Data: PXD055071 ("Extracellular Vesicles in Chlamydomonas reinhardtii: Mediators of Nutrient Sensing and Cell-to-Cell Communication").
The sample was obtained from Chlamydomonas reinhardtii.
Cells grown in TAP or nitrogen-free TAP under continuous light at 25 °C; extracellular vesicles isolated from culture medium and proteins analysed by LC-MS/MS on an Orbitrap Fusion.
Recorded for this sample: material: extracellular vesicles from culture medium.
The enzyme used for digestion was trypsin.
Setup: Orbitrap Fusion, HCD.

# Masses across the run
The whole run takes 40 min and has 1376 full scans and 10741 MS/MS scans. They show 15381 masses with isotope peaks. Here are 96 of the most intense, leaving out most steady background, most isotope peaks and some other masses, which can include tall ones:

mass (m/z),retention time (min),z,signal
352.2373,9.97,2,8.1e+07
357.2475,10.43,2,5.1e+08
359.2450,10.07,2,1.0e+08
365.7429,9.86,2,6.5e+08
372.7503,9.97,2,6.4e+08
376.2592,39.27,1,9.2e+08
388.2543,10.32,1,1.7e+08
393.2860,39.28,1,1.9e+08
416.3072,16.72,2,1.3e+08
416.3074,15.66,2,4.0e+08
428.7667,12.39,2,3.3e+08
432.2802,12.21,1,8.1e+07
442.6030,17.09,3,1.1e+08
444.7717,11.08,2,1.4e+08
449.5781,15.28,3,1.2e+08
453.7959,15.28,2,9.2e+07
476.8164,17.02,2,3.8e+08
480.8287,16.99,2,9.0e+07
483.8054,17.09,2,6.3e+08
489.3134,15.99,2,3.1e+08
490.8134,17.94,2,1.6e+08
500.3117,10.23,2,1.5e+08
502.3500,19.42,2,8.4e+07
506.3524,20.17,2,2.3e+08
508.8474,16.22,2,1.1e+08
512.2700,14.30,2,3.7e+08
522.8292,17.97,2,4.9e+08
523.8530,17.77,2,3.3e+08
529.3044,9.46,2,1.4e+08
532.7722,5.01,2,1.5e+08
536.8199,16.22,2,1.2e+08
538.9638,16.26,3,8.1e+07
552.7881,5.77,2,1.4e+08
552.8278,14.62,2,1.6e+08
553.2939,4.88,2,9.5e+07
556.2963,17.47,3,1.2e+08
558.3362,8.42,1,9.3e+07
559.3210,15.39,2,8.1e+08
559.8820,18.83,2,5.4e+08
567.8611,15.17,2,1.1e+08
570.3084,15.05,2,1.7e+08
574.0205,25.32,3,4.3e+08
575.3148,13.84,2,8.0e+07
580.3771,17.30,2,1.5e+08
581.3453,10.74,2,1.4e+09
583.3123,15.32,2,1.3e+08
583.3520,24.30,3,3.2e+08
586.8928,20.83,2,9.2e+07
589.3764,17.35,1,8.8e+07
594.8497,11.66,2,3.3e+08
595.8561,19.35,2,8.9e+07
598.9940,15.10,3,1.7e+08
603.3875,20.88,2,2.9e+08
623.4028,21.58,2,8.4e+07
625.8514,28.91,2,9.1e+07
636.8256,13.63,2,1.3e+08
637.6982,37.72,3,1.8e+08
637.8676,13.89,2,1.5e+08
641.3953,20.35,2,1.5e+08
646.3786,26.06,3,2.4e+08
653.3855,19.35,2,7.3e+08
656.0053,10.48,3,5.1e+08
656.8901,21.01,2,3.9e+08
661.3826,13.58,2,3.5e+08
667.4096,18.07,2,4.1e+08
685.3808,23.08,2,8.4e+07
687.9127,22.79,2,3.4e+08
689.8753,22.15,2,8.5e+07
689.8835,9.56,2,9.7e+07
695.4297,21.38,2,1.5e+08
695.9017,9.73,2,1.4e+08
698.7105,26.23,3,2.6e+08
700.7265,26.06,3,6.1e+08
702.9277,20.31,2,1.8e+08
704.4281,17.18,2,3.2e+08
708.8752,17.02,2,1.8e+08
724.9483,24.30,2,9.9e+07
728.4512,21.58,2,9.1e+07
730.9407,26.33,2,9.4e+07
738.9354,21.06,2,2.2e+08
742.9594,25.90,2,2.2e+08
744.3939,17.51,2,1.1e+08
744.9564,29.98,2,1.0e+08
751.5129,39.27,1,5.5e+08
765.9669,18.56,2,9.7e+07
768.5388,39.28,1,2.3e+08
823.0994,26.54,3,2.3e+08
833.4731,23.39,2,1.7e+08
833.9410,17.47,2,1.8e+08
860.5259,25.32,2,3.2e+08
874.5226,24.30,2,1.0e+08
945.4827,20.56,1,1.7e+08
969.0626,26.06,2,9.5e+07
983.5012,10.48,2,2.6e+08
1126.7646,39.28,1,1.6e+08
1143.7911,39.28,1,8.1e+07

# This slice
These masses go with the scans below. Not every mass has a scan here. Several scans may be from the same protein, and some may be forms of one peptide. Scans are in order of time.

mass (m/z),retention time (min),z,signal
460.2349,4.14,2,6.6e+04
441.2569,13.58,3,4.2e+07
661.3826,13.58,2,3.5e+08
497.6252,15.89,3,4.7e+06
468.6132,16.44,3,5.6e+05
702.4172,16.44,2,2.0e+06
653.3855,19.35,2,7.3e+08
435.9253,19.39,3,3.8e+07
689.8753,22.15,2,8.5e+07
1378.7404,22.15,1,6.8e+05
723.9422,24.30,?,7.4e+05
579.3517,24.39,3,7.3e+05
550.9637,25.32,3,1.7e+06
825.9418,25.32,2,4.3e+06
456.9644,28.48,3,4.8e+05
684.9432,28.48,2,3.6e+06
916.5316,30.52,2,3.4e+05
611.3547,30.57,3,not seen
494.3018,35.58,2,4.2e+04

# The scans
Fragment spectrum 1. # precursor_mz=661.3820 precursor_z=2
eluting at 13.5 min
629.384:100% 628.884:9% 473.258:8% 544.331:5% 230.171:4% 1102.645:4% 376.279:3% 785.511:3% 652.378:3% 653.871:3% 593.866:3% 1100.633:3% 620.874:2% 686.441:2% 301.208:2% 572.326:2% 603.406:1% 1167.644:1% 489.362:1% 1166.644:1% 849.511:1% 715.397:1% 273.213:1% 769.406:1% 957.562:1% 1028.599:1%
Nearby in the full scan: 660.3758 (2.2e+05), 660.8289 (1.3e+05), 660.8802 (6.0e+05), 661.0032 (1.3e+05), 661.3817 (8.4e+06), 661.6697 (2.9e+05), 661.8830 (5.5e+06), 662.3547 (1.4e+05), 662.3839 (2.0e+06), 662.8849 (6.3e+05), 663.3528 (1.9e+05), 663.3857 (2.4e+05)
Interpretation: (tmt)-AGDVM(ox)NIK(tmt)
P(correct): 0.90
Also possible: n/a
Source protein: Uncharacterized protein (CHLRE_09g392867v5, A0A2K3DCH9)
Fragment matches:
230.171  intact tag
273.213  a1
301.208  b1
376.279  y1
473.258  b3
489.362  y2
544.331  a4
572.326  b4
603.406  y3
629.384  precursor-64^2
652.378  precursor-18^2
686.441  y4-64
769.406  b6-64
785.511  y5-64
849.511  y5
957.562  y7-64

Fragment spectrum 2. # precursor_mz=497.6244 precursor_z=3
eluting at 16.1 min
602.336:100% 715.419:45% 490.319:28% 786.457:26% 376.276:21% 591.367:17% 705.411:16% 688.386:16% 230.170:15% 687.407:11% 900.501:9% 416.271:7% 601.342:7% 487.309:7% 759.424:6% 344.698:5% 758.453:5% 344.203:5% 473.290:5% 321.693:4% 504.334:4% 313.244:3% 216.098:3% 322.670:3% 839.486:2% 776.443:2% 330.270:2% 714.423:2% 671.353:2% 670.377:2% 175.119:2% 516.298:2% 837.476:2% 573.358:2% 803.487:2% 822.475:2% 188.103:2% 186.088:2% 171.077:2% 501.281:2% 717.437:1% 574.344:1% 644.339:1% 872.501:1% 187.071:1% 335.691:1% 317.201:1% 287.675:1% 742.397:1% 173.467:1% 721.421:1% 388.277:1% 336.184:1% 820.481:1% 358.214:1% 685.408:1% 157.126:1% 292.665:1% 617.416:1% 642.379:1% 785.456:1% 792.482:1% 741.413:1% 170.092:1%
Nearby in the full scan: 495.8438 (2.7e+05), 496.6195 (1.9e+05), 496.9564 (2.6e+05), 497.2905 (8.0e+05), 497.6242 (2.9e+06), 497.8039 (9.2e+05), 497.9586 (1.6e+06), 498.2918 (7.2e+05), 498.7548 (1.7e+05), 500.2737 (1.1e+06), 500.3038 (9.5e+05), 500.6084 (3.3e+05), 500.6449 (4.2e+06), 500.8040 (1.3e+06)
Interpretation: (tmt)-SVADLANTNK(tmt)
P(correct): 0.99
Also possible: n/a
Source protein: Uncharacterized protein (CHLRE_09g392867v5, A0A2K3DCH9)
Fragment matches:
186.088  AN internal
187.071  AD internal
188.103  NT-28 internal
216.098  NT internal
230.170  intact tag
287.675  y3-17^2
317.201  b1
344.203  y4-18^2
344.698  y4-17^2
376.276  y1
388.277  a2
416.271  b2
473.290  y2-17
487.309  b3
490.319  y2
573.358  y3-18
574.344  y3-17
591.367  y3
602.336  b4
688.386  y4-17
705.411  y4
715.419  b5
759.424  y5-17
776.443  y5
786.457  b6
872.501  y6-17
900.501  b7

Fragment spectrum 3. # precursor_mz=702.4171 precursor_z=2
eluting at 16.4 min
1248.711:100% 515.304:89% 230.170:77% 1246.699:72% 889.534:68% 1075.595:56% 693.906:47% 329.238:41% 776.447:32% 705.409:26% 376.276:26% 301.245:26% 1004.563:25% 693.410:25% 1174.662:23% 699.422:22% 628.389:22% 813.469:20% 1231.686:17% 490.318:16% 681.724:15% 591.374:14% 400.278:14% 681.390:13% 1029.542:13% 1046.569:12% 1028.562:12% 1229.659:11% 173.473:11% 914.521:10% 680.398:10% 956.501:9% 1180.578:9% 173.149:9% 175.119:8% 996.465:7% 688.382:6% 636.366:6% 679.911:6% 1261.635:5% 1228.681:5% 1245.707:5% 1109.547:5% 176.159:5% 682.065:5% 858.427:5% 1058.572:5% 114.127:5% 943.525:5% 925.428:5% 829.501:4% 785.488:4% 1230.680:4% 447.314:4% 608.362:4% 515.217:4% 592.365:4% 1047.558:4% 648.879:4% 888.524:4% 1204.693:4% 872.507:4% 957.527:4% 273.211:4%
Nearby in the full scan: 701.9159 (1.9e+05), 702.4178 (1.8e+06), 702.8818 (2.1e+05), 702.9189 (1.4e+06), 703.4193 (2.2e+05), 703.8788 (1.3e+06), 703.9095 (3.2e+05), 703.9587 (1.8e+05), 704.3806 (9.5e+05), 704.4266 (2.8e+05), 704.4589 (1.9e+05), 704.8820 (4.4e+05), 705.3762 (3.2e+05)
Against scan 2, the neutral mass is about 87.03 Da lighter. The peaks in common include scan 2's y1, y2, y3, y4 and y5. Moved by the same mass: scan 2's b2 to 329.238 (b1 here), b3 to 400.278 (b2 here), b4 to 515.304 (b3 here), b5 to 628.389 (b4 here), b6 to 699.422 (b5 here).
Interpretation: (tmt)-VADLANTNK(tmt)
P(correct): 0.99
Also possible: n/a
Source protein: Uncharacterized protein (CHLRE_09g392867v5, A0A2K3DCH9)
Fragment matches:
230.170  intact tag
301.245  a1
329.238  b1
376.276  y1
400.278  b2
490.318  y2
515.304  b3
591.374  y3
628.389  b4
688.382  y4-17
693.410  precursor-18^2
693.906  precursor-17^2
699.422  b5
705.409  y4
776.447  y5
813.469  b6
872.507  y6-17
889.534  y6
914.521  b7
1004.563  y7
1028.562  b8
1058.572  y8-17
1075.595  y8

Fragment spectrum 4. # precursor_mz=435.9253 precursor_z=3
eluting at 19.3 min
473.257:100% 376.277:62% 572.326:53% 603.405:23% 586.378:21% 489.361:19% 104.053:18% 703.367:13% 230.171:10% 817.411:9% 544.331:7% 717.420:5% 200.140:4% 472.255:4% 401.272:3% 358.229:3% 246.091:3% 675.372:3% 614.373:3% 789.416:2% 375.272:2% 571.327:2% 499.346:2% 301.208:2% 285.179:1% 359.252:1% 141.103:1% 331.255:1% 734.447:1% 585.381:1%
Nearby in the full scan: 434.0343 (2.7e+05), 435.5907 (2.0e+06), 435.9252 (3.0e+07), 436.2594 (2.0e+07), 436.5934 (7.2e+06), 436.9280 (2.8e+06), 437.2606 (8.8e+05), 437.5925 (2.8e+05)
Against scan 1, this peptide measures about 16.00 Da lighter. The peaks in common include that scan's b1, b3, b4, y1, y2 and y3.
Interpretation: (tmt)-AGDVMNIK(tmt)
P(correct): 0.99
Also possible: n/a
Source protein: Uncharacterized protein (CHLRE_09g392867v5, A0A2K3DCH9)
Fragment matches:
104.053  imm. M
230.171  intact tag
246.091  MN internal
301.208  b1
358.229  b2
359.252  y1-17
376.277  y1
473.257  b3
489.361  y2
544.331  a4
572.326  b4
586.378  y3-17
603.405  y3
675.372  a5
703.367  b5
717.420  y4-17
734.447  y4
789.416  a6
817.411  b6

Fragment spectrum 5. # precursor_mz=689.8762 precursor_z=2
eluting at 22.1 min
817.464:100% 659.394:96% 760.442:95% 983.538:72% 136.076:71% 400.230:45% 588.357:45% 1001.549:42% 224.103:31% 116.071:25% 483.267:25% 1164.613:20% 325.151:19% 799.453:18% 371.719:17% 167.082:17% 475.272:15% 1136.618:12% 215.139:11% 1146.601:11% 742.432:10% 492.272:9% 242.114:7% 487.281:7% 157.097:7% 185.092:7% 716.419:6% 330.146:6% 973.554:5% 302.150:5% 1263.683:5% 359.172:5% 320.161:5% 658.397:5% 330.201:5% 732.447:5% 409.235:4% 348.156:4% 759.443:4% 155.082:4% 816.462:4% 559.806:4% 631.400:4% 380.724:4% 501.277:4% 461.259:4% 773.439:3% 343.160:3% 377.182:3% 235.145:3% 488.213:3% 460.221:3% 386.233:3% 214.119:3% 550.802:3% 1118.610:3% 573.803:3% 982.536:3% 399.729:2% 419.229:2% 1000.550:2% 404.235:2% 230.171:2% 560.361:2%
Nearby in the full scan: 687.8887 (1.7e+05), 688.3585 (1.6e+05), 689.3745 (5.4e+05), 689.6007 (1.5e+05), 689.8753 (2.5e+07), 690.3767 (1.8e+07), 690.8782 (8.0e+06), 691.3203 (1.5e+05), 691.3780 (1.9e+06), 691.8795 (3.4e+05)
Interpretation: (tmt)-SSALATGPSYVP
P(correct): 0.99
Also possible: n/a
Source protein: Uncharacterized protein (CHLRE_09g392867v5, A0A2K3DCH9)
Fragment matches:
116.071  y1
136.076  imm. Y
155.082  GP internal
157.097  PS-28 internal
167.082  PS-18 internal
185.092  PS internal
215.139  y2
224.103  GPS-18 internal
230.171  intact tag
242.114  GPS internal
330.146  PSY-18 internal
343.160  TGPS internal
348.156  PSY internal
404.235  b2
475.272  b3
560.361  a4
588.357  b4
631.400  a5
659.394  b5
732.447  a6
742.432  b6-18
760.442  b6
799.453  b7-18
817.464  b7
973.554  a9
983.538  b9-18
1001.549  b9
1136.618  a10
1146.601  b10-18
1164.613  b10
1263.683  b11

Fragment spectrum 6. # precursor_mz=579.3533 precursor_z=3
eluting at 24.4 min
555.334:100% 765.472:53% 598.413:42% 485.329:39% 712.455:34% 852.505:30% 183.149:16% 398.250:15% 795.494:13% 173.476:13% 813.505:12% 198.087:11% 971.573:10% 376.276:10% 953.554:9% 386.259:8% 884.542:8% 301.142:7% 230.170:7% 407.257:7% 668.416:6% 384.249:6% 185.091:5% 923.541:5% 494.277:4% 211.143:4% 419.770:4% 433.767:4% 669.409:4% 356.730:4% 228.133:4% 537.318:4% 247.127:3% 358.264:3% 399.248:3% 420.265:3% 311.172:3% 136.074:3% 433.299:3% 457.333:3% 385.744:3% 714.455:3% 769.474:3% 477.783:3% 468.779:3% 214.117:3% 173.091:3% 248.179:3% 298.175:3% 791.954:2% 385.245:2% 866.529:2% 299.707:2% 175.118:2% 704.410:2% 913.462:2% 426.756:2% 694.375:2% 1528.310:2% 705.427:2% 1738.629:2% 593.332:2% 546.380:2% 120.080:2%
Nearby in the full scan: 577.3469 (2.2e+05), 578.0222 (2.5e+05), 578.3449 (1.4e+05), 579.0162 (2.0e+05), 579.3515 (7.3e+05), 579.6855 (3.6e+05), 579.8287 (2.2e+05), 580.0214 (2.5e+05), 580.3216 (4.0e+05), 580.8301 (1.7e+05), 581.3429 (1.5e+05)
Interpretation: unassigned

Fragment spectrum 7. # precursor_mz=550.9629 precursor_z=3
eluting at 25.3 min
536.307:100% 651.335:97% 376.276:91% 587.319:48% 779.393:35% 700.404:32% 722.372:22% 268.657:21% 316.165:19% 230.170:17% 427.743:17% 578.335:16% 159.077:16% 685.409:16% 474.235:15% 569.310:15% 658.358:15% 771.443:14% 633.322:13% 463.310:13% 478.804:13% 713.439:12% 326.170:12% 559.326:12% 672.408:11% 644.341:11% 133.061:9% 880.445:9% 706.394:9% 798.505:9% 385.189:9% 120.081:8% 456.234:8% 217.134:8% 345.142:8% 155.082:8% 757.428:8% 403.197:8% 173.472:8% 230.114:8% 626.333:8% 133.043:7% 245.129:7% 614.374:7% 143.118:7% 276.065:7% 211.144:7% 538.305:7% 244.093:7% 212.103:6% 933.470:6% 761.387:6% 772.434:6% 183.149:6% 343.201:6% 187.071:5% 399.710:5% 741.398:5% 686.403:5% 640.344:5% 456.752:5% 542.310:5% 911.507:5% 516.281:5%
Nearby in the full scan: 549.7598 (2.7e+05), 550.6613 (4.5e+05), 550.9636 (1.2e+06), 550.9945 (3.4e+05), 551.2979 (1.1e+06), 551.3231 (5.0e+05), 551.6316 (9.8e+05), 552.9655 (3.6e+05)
Interpretation: LPFASALATGADC(cam)K(tmt)
P(correct): 0.99
Also possible: n/a
Source protein: Uncharacterized protein (CHLRE_09g392867v5, A0A2K3DCH9)
Fragment matches:
120.081  imm. F
133.043  imm. C(cam)
159.077  AS internal
183.149  a2
187.071  AD internal
211.144  b2
212.103  ASA-18 internal
217.134  PF-28 internal
230.114  ASA internal
230.170  intact tag
244.093  GAD internal
245.129  PF internal
268.657  y2^2
276.065  DC(cam) internal
316.165  PFA internal
326.170  y3^2
345.142  TGAD internal
376.276  y1
403.197  PFAS internal
474.235  PFASA internal
516.281  b5
536.307  y2
559.326  a6
569.310  b6-18
587.319  b6
633.322  y3-18
651.335  y3
672.408  a7
700.404  b7
722.372  y4
761.387  y5-18
771.443  b8
779.393  y5
880.445  y6
911.507  b10-18
933.470  y7-18

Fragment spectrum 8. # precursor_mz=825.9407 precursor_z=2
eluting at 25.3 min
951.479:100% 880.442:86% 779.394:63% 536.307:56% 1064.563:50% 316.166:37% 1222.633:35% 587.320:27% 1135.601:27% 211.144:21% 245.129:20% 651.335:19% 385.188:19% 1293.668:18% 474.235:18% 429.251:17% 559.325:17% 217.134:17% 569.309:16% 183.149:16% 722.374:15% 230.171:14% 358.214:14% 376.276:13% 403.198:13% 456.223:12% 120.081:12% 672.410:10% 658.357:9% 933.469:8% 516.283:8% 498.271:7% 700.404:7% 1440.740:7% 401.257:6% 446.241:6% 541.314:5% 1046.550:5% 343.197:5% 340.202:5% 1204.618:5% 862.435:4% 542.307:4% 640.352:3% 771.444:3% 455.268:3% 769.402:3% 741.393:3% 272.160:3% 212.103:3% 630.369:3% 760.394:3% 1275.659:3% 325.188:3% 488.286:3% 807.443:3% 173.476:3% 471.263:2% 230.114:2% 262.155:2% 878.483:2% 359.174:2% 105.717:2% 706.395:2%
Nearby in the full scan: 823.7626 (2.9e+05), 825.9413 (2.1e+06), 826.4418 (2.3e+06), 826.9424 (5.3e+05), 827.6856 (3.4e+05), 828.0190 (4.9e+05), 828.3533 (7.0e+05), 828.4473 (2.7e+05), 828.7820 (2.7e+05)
The same neutral mass as scan 7, in a different charge state and at about the same time. The peaks in common include that scan's b7, b8, y1, y2, y3, y4, y5 and y6.
Interpretation: LPFASALATGADC(cam)K(tmt)
P(correct): 0.99
Also possible: n/a
Source protein: Uncharacterized protein (CHLRE_09g392867v5, A0A2K3DCH9)
Fragment matches:
120.081  imm. F
183.149  a2
211.144  b2
212.103  ASA-18 internal
217.134  PF-28 internal
230.114  ASA internal
230.171  intact tag
245.129  PF internal
272.160  SAL internal
316.166  PFA internal
340.202  b3-18
343.197  ASAL internal
358.214  b3
376.276  y1
401.257  a4
403.198  PFAS internal
429.251  b4
474.235  PFASA internal
488.286  a5
498.271  b5-18
516.283  b5
536.307  y2
559.325  a6
569.309  b6-18
587.320  b6
651.335  y3
672.410  a7
700.404  b7
722.374  y4
760.394  y13-18^2
769.402  y13^2
771.444  b8
779.394  y5
862.435  y6-18
880.442  y6
933.469  y7-18
951.479  y7
1046.550  y8-18
1064.563  y8
1135.601  y9
1204.618  y10-18
1222.633  y10
1275.659  y11-18
1293.668  y11
1440.740  y12

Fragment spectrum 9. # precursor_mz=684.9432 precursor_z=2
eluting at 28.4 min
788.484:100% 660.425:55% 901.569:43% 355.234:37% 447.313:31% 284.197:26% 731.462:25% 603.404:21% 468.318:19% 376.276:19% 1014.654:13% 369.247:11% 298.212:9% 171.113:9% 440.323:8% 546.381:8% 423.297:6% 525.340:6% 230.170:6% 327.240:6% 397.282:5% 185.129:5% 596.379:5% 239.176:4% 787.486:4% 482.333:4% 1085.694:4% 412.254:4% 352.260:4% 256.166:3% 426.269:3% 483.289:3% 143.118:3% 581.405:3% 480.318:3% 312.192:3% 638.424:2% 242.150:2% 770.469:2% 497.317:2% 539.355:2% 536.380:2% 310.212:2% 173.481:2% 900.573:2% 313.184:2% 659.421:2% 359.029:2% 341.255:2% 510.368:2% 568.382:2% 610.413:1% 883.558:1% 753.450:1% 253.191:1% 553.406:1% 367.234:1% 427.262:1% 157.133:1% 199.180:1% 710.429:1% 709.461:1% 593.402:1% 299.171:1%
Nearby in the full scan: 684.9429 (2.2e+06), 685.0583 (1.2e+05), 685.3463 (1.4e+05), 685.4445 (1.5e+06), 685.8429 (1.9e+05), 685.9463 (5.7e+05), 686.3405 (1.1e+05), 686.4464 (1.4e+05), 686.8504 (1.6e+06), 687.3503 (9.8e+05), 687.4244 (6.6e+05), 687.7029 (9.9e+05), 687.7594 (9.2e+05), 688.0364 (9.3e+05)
Interpretation: AVLALLGAGGVAK(tmt)
P(correct): 0.99
Also possible: n/a
Source protein: Uncharacterized protein (CHLRE_09g392867v5, A0A2K3DCH9)
Fragment matches:
143.118  a2
157.133  LA-28 internal
171.113  b2
185.129  LA internal
230.170  intact tag
242.150  LGA internal
284.197  b3
298.212  LAL internal
299.171  LGAG internal
327.240  a4
355.234  b4
376.276  y1
397.282  VLAL internal
440.323  a5
447.313  y2
468.318  b5
546.381  y3
553.406  a6
581.405  b6
603.404  y4
638.424  b7
660.425  y5
709.461  b8
731.462  y6
788.484  y7
901.569  y8
1014.654  y9
1085.694  y10

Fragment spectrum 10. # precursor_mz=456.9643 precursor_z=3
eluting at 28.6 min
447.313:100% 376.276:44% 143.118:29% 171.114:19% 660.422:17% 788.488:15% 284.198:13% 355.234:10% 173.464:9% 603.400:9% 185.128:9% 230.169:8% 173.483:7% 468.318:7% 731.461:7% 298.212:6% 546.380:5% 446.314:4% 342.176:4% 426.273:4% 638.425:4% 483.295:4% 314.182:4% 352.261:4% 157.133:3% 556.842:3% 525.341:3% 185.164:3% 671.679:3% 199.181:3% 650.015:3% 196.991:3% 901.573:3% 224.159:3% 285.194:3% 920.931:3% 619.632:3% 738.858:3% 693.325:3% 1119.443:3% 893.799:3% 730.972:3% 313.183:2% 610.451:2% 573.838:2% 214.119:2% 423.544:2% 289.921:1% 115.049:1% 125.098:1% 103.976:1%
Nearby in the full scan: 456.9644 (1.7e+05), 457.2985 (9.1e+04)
Same neutral mass as scan 9, at another charge and at about the same time. Shared peaks include scan 9's y1, y2, y3, y4, y5, y6, y7 and y8.
Interpretation: AVLALLGAGGVAK(tmt)
P(correct): 0.99
Also possible: n/a
Source protein: Uncharacterized protein (CHLRE_09g392867v5, A0A2K3DCH9)
Fragment matches:
115.049  GG internal
143.118  a2
157.133  LA-28 internal
171.114  b2
185.128  LA internal
214.119  GGV internal
224.159  y2^2
230.169  intact tag
284.198  b3
298.212  LAL internal
355.234  b4
376.276  y1
447.313  y2
468.318  b5
546.380  y3
603.400  y4
638.425  b7
660.422  y5
731.461  y6
788.488  y7
901.573  y8

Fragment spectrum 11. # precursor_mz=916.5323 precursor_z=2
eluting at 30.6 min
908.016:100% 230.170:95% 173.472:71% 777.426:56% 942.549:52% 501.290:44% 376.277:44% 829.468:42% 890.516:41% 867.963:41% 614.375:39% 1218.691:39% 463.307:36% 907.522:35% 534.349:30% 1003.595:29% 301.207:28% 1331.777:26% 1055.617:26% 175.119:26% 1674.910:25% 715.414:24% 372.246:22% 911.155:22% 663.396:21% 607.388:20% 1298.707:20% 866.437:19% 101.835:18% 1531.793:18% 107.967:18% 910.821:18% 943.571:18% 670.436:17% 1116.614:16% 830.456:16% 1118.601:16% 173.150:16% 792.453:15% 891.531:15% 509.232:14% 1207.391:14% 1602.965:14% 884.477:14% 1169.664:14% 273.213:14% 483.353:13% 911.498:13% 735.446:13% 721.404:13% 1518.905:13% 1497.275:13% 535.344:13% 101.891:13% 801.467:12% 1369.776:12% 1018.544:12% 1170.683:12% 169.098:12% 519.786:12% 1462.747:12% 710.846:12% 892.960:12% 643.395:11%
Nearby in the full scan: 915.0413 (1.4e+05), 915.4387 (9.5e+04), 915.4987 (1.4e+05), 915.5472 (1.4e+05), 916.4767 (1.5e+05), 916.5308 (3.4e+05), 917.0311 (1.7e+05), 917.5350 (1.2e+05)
Interpretation: (tmt)-AAELTNIINEASK(tmt)
P(correct): 0.99
Also possible: n/a
Source protein: Uncharacterized protein (CHLRE_09g392867v5, A0A2K3DCH9)
Fragment matches:
230.170  intact tag
273.213  a1
301.207  b1
372.246  b2
376.277  y1
463.307  y2
501.290  b3
534.349  y3
614.375  b4
663.396  y4
715.414  b5
777.426  y5
801.467  a6
829.468  b6
890.516  y6
907.522  precursor-18^2
908.016  precursor-17^2
942.549  b7
1003.595  y7
1055.617  b8
1169.664  b9
1218.691  y9
1298.707  b10
1331.777  y10
1369.776  b11

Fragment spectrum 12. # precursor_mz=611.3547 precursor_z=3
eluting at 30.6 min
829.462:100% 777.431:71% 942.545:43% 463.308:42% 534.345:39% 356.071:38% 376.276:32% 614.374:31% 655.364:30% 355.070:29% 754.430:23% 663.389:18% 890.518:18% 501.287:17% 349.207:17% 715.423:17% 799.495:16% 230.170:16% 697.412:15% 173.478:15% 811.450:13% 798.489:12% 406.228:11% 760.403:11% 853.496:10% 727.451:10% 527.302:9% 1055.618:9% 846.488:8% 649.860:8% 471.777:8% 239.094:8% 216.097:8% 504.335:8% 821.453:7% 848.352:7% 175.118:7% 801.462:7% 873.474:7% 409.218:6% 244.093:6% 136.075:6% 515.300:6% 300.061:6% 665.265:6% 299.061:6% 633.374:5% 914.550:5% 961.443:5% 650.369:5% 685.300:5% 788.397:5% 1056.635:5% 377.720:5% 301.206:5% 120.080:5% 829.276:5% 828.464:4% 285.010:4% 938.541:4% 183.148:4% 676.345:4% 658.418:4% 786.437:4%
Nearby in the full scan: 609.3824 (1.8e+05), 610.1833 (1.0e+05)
The same neutral mass as scan 11, at another charge and at about the same time. Recurring here: that scan's b7, b8, y1, y2, y3, y4, y5 and y6.
Interpretation: (tmt)-AAELTNIINEASK(tmt)
P(correct): 0.99
Also possible: n/a
Source protein: Uncharacterized protein (CHLRE_09g392867v5, A0A2K3DCH9)
Fragment matches:
216.097  TN internal
230.170  intact tag
244.093  NE internal
301.206  b1
376.276  y1
463.308  y2
501.287  b3
534.345  y3
614.374  b4
663.389  y4
697.412  b5-18
715.423  b5
760.403  y5-17
777.431  y5
801.462  a6
811.450  b6-18
829.462  b6
890.518  y6
914.550  a7
942.545  b7
1055.618  b8

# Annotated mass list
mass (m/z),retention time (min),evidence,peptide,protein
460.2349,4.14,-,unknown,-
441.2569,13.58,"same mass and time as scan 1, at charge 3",(tmt)-AGDVM(ox)NIK(tmt),Uncharacterized protein (A0A2K3DCH9)
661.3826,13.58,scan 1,(tmt)-AGDVM(ox)NIK(tmt),Uncharacterized protein (A0A2K3DCH9)
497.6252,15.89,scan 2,(tmt)-SVADLANTNK(tmt),Uncharacterized protein (A0A2K3DCH9)
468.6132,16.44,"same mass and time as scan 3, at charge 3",(tmt)-VADLANTNK(tmt),Uncharacterized protein (A0A2K3DCH9)
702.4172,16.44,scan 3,(tmt)-VADLANTNK(tmt),Uncharacterized protein (A0A2K3DCH9)
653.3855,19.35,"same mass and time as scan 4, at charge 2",(tmt)-AGDVMNIK(tmt),Uncharacterized protein (A0A2K3DCH9)
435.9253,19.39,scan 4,(tmt)-AGDVMNIK(tmt),Uncharacterized protein (A0A2K3DCH9)
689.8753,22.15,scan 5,(tmt)-SSALATGPSYVP,Uncharacterized protein (A0A2K3DCH9)
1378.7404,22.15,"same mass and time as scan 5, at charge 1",(tmt)-SSALATGPSYVP,Uncharacterized protein (A0A2K3DCH9)
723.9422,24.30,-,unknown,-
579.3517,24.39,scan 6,unknown,-
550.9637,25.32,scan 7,LPFASALATGADC(cam)K(tmt),Uncharacterized protein (A0A2K3DCH9)
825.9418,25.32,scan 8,LPFASALATGADC(cam)K(tmt),Uncharacterized protein (A0A2K3DCH9)
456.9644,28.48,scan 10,AVLALLGAGGVAK(tmt),Uncharacterized protein (A0A2K3DCH9)
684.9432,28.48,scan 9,AVLALLGAGGVAK(tmt),Uncharacterized protein (A0A2K3DCH9)
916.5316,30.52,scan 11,(tmt)-AAELTNIINEASK(tmt),Uncharacterized protein (A0A2K3DCH9)
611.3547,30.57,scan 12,(tmt)-AAELTNIINEASK(tmt),Uncharacterized protein (A0A2K3DCH9)
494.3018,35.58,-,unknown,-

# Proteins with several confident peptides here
- Scans 1, 2, 3, 4, 5, 7, 8, 9, 10, 11 and 12: 7 peptides of Uncharacterized protein (CHLRE_09g392867v5, A0A2K3DCH9). These scans cover residues 3620-3627, 3744-3755, 3782-3808, 4084-4093 and 4267-4279 of its 4389 residues.